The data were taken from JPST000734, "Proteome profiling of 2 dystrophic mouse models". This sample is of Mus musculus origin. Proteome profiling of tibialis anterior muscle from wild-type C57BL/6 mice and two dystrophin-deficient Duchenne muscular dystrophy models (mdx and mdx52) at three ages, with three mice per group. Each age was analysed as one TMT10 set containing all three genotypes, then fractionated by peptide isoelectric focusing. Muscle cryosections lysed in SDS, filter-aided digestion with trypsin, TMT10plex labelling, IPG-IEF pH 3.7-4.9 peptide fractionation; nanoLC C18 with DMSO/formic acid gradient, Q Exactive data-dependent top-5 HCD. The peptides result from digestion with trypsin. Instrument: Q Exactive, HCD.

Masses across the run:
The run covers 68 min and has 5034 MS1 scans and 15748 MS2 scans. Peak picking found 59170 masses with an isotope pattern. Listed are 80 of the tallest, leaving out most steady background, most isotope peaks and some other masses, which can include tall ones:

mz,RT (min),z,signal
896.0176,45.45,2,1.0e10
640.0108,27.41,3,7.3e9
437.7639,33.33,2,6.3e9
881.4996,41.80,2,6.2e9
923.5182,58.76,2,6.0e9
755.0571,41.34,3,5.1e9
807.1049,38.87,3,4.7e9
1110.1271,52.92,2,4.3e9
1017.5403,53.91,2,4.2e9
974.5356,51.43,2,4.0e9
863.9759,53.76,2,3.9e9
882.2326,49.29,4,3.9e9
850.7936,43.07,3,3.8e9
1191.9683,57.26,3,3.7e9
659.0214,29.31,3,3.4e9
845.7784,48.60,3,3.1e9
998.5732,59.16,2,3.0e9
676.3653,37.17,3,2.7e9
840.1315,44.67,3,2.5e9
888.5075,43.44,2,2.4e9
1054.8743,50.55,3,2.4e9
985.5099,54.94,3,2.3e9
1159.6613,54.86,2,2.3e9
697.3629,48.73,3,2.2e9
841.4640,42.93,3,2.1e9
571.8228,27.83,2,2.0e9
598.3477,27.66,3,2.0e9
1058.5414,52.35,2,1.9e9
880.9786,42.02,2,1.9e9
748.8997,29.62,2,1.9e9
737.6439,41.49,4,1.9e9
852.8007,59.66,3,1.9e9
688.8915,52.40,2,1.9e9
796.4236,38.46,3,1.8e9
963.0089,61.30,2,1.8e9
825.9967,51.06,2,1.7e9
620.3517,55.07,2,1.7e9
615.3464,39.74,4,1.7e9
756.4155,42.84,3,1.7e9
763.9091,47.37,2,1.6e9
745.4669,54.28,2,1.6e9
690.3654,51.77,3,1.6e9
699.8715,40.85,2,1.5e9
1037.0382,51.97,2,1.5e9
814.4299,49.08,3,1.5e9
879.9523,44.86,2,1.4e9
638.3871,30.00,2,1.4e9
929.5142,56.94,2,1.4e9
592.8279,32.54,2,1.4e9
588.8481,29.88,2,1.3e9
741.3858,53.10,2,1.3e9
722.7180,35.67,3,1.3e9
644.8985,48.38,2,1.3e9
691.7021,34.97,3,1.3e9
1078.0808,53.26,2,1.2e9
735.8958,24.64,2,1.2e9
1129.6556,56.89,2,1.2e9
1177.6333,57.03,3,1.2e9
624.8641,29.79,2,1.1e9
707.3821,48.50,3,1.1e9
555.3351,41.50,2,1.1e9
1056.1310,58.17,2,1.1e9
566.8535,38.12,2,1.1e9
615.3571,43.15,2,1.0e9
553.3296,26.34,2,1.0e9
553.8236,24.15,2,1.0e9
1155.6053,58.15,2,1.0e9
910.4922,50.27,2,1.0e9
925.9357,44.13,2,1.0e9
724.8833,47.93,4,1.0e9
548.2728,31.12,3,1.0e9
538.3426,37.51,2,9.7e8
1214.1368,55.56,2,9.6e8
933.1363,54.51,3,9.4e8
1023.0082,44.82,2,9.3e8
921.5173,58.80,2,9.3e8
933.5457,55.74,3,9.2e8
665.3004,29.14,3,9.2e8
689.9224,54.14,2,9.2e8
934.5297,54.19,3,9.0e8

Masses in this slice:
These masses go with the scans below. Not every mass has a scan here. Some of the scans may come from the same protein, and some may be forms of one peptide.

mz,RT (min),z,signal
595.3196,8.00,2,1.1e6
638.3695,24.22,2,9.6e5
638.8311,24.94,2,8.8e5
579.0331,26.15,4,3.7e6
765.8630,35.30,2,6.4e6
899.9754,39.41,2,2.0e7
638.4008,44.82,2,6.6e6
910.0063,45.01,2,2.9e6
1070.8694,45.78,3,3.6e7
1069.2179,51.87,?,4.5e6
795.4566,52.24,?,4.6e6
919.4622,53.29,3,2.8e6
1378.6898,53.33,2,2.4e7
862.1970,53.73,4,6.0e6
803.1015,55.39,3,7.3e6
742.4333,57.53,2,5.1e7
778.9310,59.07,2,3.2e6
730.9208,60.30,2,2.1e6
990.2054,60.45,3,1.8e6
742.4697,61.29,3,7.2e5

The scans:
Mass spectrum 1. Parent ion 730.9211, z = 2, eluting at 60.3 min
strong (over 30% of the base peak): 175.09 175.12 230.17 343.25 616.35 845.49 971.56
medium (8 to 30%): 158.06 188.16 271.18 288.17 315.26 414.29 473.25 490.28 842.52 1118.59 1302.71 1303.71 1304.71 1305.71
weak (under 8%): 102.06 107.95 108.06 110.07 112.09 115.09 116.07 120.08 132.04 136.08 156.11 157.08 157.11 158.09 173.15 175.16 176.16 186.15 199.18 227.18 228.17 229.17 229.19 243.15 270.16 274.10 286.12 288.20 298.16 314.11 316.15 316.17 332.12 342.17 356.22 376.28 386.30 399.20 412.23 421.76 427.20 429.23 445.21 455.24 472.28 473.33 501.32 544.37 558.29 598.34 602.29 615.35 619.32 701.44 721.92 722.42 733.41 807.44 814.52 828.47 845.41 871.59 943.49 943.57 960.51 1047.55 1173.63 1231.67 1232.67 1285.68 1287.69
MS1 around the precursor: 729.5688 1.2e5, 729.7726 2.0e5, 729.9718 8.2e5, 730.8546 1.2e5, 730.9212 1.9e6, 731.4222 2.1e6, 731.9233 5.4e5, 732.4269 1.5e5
Peaks accounted for:
tag ion	230.17
b4+	616.35
y6+	845.49
b7+	971.56
y1+	175.12
b1+	343.25
a1+	315.26
y3+	490.28
b6+	842.52
y9+	1118.59
b2+	414.29
int W[+15.9949]I-CO	288.17
y2-NH3+	271.18
y3-NH3+	473.25
y1-NH3+	158.09
b3+	501.32
y8+	1047.55
int EW[+15.9949]-H2O	314.11
y2+	288.20
b8+	1173.63
y7+	960.51
int EW[+15.9949]	332.12
immonium R-NH3	112.09
int LEW[+15.9949]	445.21
a2+	386.30
int W[+15.9949]I	316.17
int LLEW[+15.9949]	558.29
immonium E	102.06
a3+	473.33
y4+	619.32
int LL	227.18
a6+	814.52
int LLE	356.22
int LEW[+15.9949]-H2O	427.20
parent-H2O++ isotope	722.42
int LL-CO	199.18
y7-NH3+	943.49
a7+	943.57
y6-NH3+	828.47
b4-H2O+	598.34
y1-H2O+	157.11
y4-NH3+	602.29
int SDLL	429.23
int SDL	316.15
parent-H2O++	721.92
int ASD	274.10
Best candidate: [+229.1629]-LASDLLEW[+15.9949]IR
P(correct): 90%

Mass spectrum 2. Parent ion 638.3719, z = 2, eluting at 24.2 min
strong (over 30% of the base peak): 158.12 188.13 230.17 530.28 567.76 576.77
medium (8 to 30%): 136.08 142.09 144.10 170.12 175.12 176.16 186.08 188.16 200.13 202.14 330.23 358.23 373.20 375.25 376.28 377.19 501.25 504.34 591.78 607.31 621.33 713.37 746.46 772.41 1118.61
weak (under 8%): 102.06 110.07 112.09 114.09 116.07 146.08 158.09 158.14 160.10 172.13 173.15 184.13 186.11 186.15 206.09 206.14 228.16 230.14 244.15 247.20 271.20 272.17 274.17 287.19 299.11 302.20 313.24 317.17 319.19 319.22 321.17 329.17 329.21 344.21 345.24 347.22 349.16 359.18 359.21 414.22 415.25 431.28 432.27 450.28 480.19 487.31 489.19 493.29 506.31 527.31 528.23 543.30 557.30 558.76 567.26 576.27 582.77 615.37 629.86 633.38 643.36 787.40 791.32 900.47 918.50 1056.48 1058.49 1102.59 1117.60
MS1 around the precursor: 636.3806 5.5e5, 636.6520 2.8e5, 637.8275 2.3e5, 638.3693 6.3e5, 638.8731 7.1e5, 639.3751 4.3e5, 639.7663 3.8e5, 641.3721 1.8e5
Peaks accounted for:
tag ion	230.17
b3+	530.28
y1+	376.28
b1+	358.23
y2+	504.34
a1+	330.23
y4+	746.46
b5+	772.41
y6+	918.50
y2-NH3+	487.31
parent-NH3++	629.86
immonium E	102.06
b4+	643.36
y3+	633.38
b2+	415.25
b6+	900.47
y3-H2O+	615.37
Best candidate: [+229.1629]-QGDLEQK[+229.1629]
P(correct): 99%

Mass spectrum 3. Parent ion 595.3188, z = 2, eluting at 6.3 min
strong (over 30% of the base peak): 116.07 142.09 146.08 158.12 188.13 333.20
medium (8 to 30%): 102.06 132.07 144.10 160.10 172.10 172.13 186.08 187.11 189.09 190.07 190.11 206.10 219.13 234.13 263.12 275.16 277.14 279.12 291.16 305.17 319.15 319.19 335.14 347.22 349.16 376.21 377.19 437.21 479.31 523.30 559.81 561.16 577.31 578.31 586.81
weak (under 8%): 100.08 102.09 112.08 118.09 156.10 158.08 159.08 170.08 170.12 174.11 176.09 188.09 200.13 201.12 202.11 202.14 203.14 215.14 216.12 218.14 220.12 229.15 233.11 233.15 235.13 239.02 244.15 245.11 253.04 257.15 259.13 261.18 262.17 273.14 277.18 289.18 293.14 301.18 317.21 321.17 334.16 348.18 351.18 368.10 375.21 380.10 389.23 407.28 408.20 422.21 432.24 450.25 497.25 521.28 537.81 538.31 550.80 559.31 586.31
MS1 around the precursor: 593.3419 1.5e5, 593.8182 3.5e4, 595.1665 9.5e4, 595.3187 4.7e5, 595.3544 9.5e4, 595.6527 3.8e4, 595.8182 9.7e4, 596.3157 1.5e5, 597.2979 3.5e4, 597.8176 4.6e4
Peaks accounted for: no assignments
Best candidate: no reliable match

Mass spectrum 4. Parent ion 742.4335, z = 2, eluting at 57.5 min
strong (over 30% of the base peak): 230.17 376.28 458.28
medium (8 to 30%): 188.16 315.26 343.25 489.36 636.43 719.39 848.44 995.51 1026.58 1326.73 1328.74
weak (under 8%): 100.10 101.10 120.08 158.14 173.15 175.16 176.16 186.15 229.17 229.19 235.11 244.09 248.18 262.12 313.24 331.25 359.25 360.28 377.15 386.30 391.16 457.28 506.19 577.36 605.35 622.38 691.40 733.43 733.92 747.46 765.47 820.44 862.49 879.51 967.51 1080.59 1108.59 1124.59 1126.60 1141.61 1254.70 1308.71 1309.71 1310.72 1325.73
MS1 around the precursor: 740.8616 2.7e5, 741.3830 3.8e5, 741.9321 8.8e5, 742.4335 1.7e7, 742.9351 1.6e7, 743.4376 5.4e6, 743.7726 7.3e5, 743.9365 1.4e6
Peaks accounted for: no assignments
Best candidate: unassigned

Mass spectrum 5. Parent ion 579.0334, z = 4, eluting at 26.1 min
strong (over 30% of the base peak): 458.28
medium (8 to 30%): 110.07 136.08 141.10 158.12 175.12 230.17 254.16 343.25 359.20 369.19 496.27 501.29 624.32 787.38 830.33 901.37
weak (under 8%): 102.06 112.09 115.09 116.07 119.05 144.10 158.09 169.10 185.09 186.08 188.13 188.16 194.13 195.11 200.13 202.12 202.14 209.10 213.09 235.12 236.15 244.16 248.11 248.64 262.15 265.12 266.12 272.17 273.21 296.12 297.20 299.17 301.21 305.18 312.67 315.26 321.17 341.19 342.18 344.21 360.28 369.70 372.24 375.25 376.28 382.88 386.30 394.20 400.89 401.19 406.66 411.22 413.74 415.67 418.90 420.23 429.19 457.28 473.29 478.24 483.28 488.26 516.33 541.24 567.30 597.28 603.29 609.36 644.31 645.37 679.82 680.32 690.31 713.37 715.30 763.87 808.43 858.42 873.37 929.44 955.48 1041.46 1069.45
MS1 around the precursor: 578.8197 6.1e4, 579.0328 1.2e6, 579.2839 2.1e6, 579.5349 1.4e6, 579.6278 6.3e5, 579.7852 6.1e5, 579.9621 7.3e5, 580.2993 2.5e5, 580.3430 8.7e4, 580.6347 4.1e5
Peaks accounted for:
b2+	458.28
immonium Y	136.08
y1+	175.12
y3+	359.20
y6+	624.32
tag ion	230.17
immonium H	110.07
int PR	254.16
y7+	787.38
y4+	496.27
b1+	343.25
int DPR	369.19
int AP-CO	141.10
y8+	858.42
int AP	169.10
a1+	315.26
int PRN[+0.9840]GD	541.24
y9+	955.48
b10++	644.31
int DP	213.09
y3-NH3+	342.18
y5+	567.30
y7++	394.20
int GAH	266.12
b11++ isotope	680.32
int HP	235.12
y4++	248.64
b11++	679.82
y1-NH3+	158.09
y6++	312.67
y9++	478.24
int PS	185.09
b5++	413.74
b13++	763.87
immonium R-NH3	112.09
y3-H2O+	341.19
int AH	209.10
y2+	262.15
int YGAH	429.19
int PAYGAH	597.28
Best candidate: [+229.1629]-LDPRN[+0.9840]GDSSDAPAYGAHPSR
P(correct): 95%

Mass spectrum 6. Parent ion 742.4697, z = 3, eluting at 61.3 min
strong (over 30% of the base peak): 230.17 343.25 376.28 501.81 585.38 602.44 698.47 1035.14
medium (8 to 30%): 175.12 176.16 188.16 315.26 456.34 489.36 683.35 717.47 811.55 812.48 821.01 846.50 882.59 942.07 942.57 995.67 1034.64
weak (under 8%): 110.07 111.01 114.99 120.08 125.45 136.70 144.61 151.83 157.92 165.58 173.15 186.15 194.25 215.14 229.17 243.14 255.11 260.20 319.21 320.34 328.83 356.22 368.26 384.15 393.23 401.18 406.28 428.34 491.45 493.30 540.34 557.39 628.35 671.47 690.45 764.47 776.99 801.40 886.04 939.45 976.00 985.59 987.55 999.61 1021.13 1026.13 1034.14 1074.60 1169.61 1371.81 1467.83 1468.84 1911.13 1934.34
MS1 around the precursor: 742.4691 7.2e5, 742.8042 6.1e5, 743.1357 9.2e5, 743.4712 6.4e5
Peaks accounted for:
tag ion	230.17
y1+	376.28
y3+	602.44
b4+	698.47
b1+	343.25
b3+	585.38
y6++	501.81
b6+	882.59
b5+	811.55
y14++ isotope	942.57
y2+	489.36
a1+	315.26
b12++	812.48
b2+	456.34
b7+	995.67
y14++	942.07
y4+	717.47
y12++	821.01
y6-NH3++	493.30
int DRE	401.18
a3+	557.39
int LE	243.14
y6-NH3+	985.59
y11++	764.47
a2+	428.34
int LE-CO	215.14
int LEL	356.22
b10++	690.45
Best candidate: [+229.1629]-LLELLALLDREDILK[+229.1629]
P(correct): 99%

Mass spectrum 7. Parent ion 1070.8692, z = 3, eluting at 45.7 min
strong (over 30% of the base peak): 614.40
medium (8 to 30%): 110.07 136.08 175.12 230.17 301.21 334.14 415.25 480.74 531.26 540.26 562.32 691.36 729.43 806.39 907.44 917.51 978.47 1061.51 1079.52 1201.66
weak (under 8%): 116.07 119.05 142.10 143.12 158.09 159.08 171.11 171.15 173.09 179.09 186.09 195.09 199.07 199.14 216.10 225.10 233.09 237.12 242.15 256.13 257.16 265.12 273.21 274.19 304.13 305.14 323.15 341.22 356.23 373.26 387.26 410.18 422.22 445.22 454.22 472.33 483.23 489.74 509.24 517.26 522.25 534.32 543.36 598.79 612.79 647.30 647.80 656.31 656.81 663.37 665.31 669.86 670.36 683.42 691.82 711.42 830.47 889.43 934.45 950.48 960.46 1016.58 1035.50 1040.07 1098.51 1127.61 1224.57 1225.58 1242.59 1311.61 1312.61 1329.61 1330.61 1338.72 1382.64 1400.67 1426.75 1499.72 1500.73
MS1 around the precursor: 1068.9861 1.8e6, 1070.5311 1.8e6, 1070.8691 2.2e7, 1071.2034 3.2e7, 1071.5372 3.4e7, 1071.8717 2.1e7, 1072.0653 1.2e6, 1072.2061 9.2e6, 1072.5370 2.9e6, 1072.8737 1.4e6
Peaks accounted for:
y6+	614.40
immonium Y	136.08
y1+	175.12
b5+	806.39
immonium H	110.07
b7+	978.47
y9+	917.51
tag ion	230.17
y7+	729.43
b4+	691.36
y12+	1201.66
b6+	907.44
b8-H2O+	1061.51
b2+	415.25
b1+	301.21
b8+	1079.52
b3+	562.32
y10+	1016.58
a3+	534.32
int HG	195.09
y3+	373.26
int AVA	242.15
y5+	543.36
y2-NH3+	257.16
int SH	225.10
y8+	830.47
int AAVV	341.22
y2+	274.19
b6-H2O+	889.43
b12+ isotope	1500.73
a1+	273.21
y1-NH3+	158.09
b12+	1499.72
int AV	171.11
b11-H2O+	1382.64
b9+	1242.59
int TY-CO	237.12
b10+ isotope	1330.61
int AV-CO	143.12
b11+	1400.67
b10+	1329.61
y13+	1338.72
int TA	173.09
int SA	159.08
b9-H2O+ isotope	1225.58
y3-NH3+	356.23
b7-H2O+	960.46
int VV	199.14
y13++ isotope	670.36
y11-NH3+	1127.61
a7+	950.48
int HGQV	422.22
y4+	472.33
int VV-CO	171.15
int TY	265.12
int HGQ	323.15
y13++	669.86
a2+	387.26
a4+	663.37
b10-H2O+ isotope	1312.61
b10-H2O+	1311.61
int SHGQ	410.18
b9-H2O+	1224.57
int TN	216.10
int GQ	186.09
Best candidate: [+229.1629]-ANFEDTATYSAVATNSHGQVSTN[+0.9840]AAVVVR
P(correct): 99%

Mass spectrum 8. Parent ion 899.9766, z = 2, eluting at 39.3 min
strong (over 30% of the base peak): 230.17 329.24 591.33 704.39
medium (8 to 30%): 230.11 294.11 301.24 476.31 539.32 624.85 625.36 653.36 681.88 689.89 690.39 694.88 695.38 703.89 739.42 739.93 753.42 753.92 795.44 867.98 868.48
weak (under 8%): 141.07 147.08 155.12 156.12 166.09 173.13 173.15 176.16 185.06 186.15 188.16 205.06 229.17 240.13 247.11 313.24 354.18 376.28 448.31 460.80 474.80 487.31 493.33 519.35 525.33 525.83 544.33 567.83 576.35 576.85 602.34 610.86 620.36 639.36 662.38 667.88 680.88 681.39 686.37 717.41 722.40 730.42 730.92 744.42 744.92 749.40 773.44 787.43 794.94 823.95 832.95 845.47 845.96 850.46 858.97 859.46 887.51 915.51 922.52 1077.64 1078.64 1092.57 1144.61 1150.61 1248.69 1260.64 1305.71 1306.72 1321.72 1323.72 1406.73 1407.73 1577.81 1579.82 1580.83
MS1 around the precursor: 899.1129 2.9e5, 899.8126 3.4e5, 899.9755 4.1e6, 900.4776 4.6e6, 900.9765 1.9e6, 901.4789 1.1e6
Peaks accounted for:
tag ion	230.17
b3+	591.33
b9++ isotope	704.39
b1+	329.24
a1+	301.24
b9++	703.89
parent-CH4SO++ isotope	868.48
b8++	653.36
b9-H2O++ isotope	695.38
parent-CH4SO++	867.98
b10++ isotope	753.92
b7++ isotope	625.36
b9-H2O++	694.88
y3-CH4SO+	230.11
b10++	753.42
b7++	624.85
b2+	476.31
y3+	294.11
b10-H2O++ isotope	744.92
a2+	448.31
b6++	567.83
y10-CH4SO+	1144.61
b10-H2O++	744.42
y2+	147.08
int K[+229.1629]EG	544.33
b8+	1305.71
b5+ isotope	1078.64
b5+	1077.64
int FDK[+229.1629]	620.36
int FDK[+229.1629]E	749.40
Best candidate: [+229.1629]-VFDK[+229.1629]EGNGTVM[+15.9949]GA
P(correct): 99%

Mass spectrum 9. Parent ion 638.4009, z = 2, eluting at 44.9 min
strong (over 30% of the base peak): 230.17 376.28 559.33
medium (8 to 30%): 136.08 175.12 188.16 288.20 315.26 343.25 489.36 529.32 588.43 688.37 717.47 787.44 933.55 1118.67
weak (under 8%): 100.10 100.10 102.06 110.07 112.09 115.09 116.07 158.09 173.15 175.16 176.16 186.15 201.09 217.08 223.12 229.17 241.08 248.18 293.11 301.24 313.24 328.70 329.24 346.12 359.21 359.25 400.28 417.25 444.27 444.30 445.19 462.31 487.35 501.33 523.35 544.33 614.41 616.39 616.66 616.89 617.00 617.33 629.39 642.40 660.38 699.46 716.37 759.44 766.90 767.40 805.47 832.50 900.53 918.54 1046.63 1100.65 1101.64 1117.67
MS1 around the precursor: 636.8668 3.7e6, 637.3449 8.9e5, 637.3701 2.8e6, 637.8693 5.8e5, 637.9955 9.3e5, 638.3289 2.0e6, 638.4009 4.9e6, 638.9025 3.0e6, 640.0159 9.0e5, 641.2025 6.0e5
Peaks accounted for:
tag ion	230.17
y1+	376.28
b3+	559.33
b4+	688.37
a1+	315.26
b1+	343.25
y2+	489.36
y4+	717.47
y6+	933.55
b5+	787.44
y3+	588.43
b2+	444.30
b6+	900.53
immonium E	102.06
y5+	832.50
y4-H2O+	699.46
a4+	660.38
a5+	759.44
int TDE	346.12
int TD	217.08
parent-H2O++	629.39
int TDEV	445.19
y1-NH3+	359.25
Best candidate: [+229.1629]-ITDEVLK[+229.1629]
P(correct): 99%

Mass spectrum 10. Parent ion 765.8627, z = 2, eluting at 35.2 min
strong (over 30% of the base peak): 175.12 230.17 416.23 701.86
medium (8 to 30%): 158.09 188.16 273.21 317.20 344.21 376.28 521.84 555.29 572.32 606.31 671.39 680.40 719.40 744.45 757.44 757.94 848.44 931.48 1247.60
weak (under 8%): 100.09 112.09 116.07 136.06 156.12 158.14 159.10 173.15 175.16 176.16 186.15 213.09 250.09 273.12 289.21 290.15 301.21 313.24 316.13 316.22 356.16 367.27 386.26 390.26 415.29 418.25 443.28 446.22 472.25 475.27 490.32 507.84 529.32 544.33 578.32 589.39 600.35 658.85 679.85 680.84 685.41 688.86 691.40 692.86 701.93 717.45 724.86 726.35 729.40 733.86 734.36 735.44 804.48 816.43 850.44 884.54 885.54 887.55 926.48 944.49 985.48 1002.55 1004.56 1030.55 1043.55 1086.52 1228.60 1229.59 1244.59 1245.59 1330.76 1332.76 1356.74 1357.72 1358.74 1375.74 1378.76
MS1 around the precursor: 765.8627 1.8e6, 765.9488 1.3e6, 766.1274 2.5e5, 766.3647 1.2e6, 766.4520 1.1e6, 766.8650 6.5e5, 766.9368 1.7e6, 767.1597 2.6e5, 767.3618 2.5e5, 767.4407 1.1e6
Peaks accounted for:
tag ion	230.17
y1+	175.12
b6+	848.44
b4+	606.31
b7-CH4SO+	931.48
b5+	719.40
b1+	317.20
y1-NH3+	158.09
b3+	475.27
parent-CH4SO++ isotope	734.36
a5+	691.40
parent-CH4SO++	733.86
a1+	289.21
y2+	290.15
a4+	578.32
y2-NH3+	273.12
b2+	418.25
y4-CH4SO+	472.25
a2+	390.26
immonium R-NH3	112.09
Best candidate: [+229.1629]-STGMIEM[+15.9949]VM[+15.9949]DR
P(correct): 99%

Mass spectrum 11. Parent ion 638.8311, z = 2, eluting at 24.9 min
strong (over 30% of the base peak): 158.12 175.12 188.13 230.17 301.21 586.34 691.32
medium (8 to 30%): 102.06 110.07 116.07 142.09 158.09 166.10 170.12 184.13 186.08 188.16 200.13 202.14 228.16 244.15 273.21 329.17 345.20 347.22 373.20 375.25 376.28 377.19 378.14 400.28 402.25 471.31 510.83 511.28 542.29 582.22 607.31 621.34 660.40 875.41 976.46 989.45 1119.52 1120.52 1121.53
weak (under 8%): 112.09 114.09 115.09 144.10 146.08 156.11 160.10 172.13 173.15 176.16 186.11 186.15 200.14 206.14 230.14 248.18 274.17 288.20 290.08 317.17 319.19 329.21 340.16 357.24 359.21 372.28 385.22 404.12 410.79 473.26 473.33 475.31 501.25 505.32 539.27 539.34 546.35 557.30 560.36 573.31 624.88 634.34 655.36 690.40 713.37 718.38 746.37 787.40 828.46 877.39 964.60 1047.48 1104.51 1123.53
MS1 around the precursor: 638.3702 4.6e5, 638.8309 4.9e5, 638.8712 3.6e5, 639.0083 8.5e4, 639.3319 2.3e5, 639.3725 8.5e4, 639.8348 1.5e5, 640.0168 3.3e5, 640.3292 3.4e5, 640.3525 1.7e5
Peaks accounted for:
tag ion	230.17
y1+	175.12
b4+	586.34
y5+	691.32
b1+	301.21
b2+	400.28
a1+	273.21
y3+	402.25
b3+	471.31
b7+	989.45
y1-NH3+	158.09
y8+	976.46
immonium E	102.06
b6+	875.41
b5+	746.37
y7+	877.39
immonium R-NH3	112.09
y3-NH3+	385.22
int C[+57.0215]EN	404.12
y2+	288.20
a2+	372.28
a5+	718.38
Best candidate: [+229.1629]-AVADC[+57.0215]ENIR
P(correct): 99%

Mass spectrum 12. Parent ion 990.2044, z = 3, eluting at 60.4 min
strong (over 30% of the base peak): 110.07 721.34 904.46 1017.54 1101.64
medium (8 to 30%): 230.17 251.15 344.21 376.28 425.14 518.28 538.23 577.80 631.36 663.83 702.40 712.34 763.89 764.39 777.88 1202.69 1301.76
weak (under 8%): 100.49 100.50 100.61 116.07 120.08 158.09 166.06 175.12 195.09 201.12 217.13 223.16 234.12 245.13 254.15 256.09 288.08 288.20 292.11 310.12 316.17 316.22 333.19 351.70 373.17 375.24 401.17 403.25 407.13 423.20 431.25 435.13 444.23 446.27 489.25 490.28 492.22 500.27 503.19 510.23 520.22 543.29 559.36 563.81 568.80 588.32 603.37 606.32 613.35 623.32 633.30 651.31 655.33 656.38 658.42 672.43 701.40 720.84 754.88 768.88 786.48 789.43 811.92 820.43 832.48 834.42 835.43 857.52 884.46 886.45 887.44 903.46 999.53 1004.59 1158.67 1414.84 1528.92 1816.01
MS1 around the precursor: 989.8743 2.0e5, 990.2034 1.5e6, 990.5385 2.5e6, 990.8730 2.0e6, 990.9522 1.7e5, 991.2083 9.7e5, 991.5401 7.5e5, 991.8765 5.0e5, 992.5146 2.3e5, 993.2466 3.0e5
Peaks accounted for:
b7+	904.46
b12++	721.34
immonium H	110.07
b8+	1017.54
y10+	1101.64
int HGDD	425.14
b4+	631.36
y12+	1301.76
b13++	777.88
b9++	577.80
b3+	518.28
tag ion	230.17
b11++	663.83
y11+	1202.69
b5+	702.40
b12-H2O++	712.34
int IH	251.15
b1+	344.21
int HGD	310.12
y1+	175.12
y13+	1414.84
b7-H2O+	886.45
b10++	606.32
b6+	789.43
int PFAQ	444.23
int PF-CO	217.13
b2+	431.25
b3-H2O+	500.27
a4+	603.37
int HG	195.09
b7-NH3+	887.44
y8+	857.52
y5+	559.36
immonium F	120.08
b14++	834.42
int PFA	316.17
y9+	1004.59
y6+	658.42
int PFAQV	543.29
b4-H2O+	613.35
b9-H2O++	568.80
b13-H2O++	768.88
int PF	245.13
y3+	375.24
int SI	201.12
a1+	316.22
int DIHG	423.20
y4+	446.27
y7+	786.48
int GDD	288.08
y2+	288.20
int GDDL	401.17
a3+	490.28
int IH-CO	223.16
b8-H2O+	999.53
int PFAQVL	656.38
a2+	403.25
y1-NH3+	158.09
Best candidate: [+229.1629]-NSSIASDIHGDDLIVTPFAQVLASLR
P(correct): 99%

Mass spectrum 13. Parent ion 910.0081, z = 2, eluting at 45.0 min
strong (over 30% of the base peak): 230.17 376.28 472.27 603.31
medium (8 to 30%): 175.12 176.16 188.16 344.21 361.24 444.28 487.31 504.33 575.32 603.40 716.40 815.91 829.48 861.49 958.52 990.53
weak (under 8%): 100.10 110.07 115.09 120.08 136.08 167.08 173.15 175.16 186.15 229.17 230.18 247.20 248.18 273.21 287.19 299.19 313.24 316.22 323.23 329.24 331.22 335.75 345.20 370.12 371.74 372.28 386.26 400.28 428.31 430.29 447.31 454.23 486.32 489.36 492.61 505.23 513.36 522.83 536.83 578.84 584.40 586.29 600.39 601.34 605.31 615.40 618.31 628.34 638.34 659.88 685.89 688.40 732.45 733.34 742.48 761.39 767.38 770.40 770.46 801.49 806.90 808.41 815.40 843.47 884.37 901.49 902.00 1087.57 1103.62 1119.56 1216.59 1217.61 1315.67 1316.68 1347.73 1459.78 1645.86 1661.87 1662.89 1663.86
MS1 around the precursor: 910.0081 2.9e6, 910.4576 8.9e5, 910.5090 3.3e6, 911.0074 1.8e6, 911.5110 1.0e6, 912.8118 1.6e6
Peaks accounted for:
tag ion	230.17
b2+	472.27
y1+	376.28
b3+	603.31
b4+	716.40
b1+	344.21
y2+	504.33
a2+	444.28
y3+	603.40
b5+	829.48
y6+	990.53
y5+	861.49
y2-NH3+	487.31
a3+	575.32
b6+	958.52
a1+	316.22
y7+	1103.62
parent-NH3++ isotope	902.00
y4+	732.45
a4+	688.40
b7+	1087.57
parent-NH3++	901.49
y9+	1347.73
y2-H2O+	486.32
y5-H2O+	843.47
a5+	801.49
b3-NH3+	586.29
b9+	1315.67
Best candidate: [+229.1629]-NQMLIEEEVQK[+229.1629]
P(correct): 99%

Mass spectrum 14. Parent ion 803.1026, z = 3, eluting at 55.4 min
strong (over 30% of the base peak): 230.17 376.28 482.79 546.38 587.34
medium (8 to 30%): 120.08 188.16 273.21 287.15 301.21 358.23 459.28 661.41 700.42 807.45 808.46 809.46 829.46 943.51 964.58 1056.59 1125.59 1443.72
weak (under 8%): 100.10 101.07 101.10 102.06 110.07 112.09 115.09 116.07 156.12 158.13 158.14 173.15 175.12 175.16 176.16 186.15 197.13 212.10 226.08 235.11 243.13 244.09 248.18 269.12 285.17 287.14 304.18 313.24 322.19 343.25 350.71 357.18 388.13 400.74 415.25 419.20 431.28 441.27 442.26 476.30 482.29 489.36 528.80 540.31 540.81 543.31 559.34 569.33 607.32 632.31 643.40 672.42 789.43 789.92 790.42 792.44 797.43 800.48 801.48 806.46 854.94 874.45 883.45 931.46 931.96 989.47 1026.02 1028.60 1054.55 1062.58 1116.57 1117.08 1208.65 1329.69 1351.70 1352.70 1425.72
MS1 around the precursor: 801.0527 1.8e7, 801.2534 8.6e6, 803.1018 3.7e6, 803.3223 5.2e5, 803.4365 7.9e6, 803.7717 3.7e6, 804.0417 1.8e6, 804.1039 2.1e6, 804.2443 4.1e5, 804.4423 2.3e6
Peaks accounted for:
tag ion	230.17
y6++	482.79
y3+	546.38
b4+	587.34
y1+	376.28
b7+	943.51
immonium F	120.08
b1+	301.21
y4+	661.41
b6+	829.46
b5+	700.42
a1+	273.21
b3+	459.28
y6+	964.58
b2+	358.23
b11+	1443.72
b8+	1056.59
y11++ isotope	790.42
a4+	559.34
a3+	431.28
int DFR	419.20
y2+	489.36
b14++ isotope	931.96
y11++	789.92
int GTQ-H2O	269.12
y7++ isotope	540.81
parent-NH3+++	797.43
int FR	304.18
int IE	243.13
y7++	540.31
b4-H2O+	569.33
b3-H2O+	441.27
a5+	672.42
y4-H2O+	643.40
y5-NH3+	800.48
y9+ isotope	1352.70
int EN	244.09
y5-NH3++	400.74
int IEN	357.18
b14++	931.46
y8+	1208.65
int EN-H2O	226.08
immonium E	102.06
y7-NH3+	1062.58
y9+	1351.70
b11-H2O+	1425.72
immonium Q	101.07
int GTQ	287.14
immonium R-NH3	112.09
a8+	1028.60
int E[+14.0157]ED	388.13
Best candidate: [+229.1629]-AGTQIENIE[+14.0157]EDFRDGLK[+229.1629]
P(correct): 80%
Competing matches: [+229.1629]-AGTQIENIEE[+14.0157]DFRDGLK[+229.1629] 5%

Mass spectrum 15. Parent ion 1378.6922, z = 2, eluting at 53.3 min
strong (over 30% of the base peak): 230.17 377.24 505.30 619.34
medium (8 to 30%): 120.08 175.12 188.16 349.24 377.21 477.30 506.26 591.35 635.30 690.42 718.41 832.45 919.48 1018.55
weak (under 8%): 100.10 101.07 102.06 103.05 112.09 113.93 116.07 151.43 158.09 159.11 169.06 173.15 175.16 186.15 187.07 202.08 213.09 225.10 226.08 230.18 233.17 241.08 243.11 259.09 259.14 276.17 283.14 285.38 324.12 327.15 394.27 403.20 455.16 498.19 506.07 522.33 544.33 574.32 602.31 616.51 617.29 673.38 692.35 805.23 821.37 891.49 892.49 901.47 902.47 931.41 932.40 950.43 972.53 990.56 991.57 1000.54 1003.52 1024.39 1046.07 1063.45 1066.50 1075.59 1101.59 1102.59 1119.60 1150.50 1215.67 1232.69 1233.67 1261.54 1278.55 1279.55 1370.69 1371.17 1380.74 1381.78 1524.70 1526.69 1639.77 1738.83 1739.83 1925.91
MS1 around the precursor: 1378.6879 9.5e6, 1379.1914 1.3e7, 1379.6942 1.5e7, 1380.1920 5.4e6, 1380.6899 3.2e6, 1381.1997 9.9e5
Peaks accounted for:
tag ion	230.17
b3+	619.34
b1+	377.24
b2+	505.30
a1+	349.24
b4+	718.41
b5+	832.45
y1+	175.12
a4+	690.42
a3+	591.35
b6+	919.48
immonium F	120.08
a2+	477.30
y3+	377.21
b7+	1018.55
y4+	506.26
y5+	635.30
y7+	821.37
b8+	1119.60
b7-H2O+	1000.54
y10+	1150.50
b6-H2O+ isotope	902.47
b6-H2O+	901.47
int EE-H2O	241.08
y8-NH3+	932.40
y13+	1524.70
b9+	1232.69
y2+	276.17
a6+	891.49
b8-H2O+	1101.59
int QN	243.11
y1-NH3+	158.09
y11+	1278.55
immonium R-NH3	112.09
y5-H2O+	617.29
y8-H2O+	931.41
a7+	990.56
immonium Q	101.07
y15+	1738.83
y11-NH3+	1261.54
int GE-H2O	169.06
int NS	202.08
int GE	187.07
int EE	259.09
b3-NH3+	602.31
y2-NH3+	259.14
immonium E	102.06
Best candidate: [+229.1629]-FQNVNSVTLFVQSNQGEEETTR
P(correct): 99%

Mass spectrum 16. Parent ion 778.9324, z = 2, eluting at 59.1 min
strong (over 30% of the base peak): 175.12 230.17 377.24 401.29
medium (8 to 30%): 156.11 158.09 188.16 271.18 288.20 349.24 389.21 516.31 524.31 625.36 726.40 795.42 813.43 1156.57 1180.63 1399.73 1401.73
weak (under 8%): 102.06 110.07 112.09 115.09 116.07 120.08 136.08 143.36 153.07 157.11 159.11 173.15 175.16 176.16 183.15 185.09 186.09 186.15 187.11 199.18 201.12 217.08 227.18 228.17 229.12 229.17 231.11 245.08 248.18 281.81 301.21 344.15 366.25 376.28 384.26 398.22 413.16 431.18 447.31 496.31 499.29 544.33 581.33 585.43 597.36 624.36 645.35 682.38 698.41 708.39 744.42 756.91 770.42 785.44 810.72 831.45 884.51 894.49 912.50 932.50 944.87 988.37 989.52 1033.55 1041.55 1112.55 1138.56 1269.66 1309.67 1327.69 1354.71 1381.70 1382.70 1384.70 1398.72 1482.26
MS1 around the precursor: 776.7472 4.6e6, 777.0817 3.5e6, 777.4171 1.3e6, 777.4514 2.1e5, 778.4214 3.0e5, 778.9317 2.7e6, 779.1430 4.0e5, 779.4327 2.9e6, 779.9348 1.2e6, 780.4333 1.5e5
Peaks accounted for:
tag ion	230.17
y1+	175.12
y3+	401.29
b1+	377.24
a1+	349.24
b8+	1156.57
b2+	524.31
b5+	813.43
y4+	516.31
y10+	1180.63
y2-NH3+	271.18
b3+	625.36
y1-NH3+	158.09
b5-H2O+	795.42
b4+	726.40
y2+	288.20
int LL-CO	199.18
y9+	1033.55
a2+	496.31
immonium F	120.08
int VE	229.12
immonium E	102.06
b6-H2O+	894.49
immonium R-NH3	112.09
b7+	1041.55
int LL	227.18
int ED	245.08
b4-H2O+	708.39
b9+	1269.66
b6+	912.50
int VED	344.15
y8+	932.50
parent-NH3++	770.42
y3-NH3+	384.26
int VE-CO	201.12
y7+	831.45
a3+	597.36
int SV	187.11
a6+	884.51
int SV-CO	159.11
int SVED	431.18
a4+	698.41
b8-H2O+	1138.56
int ED-CO	217.08
y6+	744.42
y1-H2O+	157.11
y5+	645.35
a5+	785.44
y4-NH3+	499.29
Best candidate: [+229.1629]-FFTTSVEDLLR
P(correct): 99%

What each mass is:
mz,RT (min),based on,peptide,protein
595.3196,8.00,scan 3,unknown,-
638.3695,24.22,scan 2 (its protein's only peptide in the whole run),[+229.1629]-QGDLEQK[+229.1629],Pde7b (rests on one peptide)
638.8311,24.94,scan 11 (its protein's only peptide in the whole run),[+229.1629]-AVADC[+57.0215]ENIR,Grpel2 (rests on one peptide)
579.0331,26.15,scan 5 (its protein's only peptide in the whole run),[+229.1629]-LDPRN[+0.9840]GDSSDAPAYGAHPSR,Tor1aip1 (rests on one peptide)
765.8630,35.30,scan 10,[+229.1629]-STGMIEM[+15.9949]VM[+15.9949]DR,Myom2
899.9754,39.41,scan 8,[+229.1629]-VFDK[+229.1629]EGNGTVM[+15.9949]GA,Myl1 (or a close relative)
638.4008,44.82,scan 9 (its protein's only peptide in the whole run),[+229.1629]-ITDEVLK[+229.1629],Bcl10 (rests on one peptide)
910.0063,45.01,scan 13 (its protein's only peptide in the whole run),[+229.1629]-NQMLIEEEVQK[+229.1629],Uchl5 (rests on one peptide)
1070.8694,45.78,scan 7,[+229.1629]-ANFEDTATYSAVATNSHGQVSTN[+0.9840]AAVVVR,Myom2
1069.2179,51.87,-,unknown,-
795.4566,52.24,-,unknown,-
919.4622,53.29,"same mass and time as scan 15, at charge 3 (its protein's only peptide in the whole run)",[+229.1629]-FQNVNSVTLFVQSNQGEEETTR,Txnl1 (rests on one peptide)
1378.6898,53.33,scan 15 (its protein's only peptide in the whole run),[+229.1629]-FQNVNSVTLFVQSNQGEEETTR,Txnl1 (rests on one peptide)
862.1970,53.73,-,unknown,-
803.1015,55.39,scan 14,[+229.1629]-AGTQIENIE[+14.0157]EDFRDGLK[+229.1629] (site uncertain),Actn1
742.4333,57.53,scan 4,unknown,-
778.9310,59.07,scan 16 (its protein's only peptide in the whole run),[+229.1629]-FFTTSVEDLLR,Syne2 (rests on one peptide)
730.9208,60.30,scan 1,[+229.1629]-LASDLLEW[+15.9949]IR,Actn1 (or a close relative)
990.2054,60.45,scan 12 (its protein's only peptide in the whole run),[+229.1629]-NSSIASDIHGDDLIVTPFAQVLASLR,Pde4d (rests on one peptide)
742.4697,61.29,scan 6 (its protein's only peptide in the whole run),[+229.1629]-LLELLALLDREDILK[+229.1629],Myd88 (rests on one peptide)

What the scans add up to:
- Scans 1 and 14: 2 peptides of Alpha-actinin-1 (Actn1, Q7TPR4). These scans cover residues 48-64 and 282-291 of its 892 residues. 1 of the peptides could also come from a close relative.
- Scans 7 and 10: 2 peptides of Myomesin 2 (Myom2, Q14BI5). These scans cover residues 219-247 and 1069-1079 of its 1463 residues.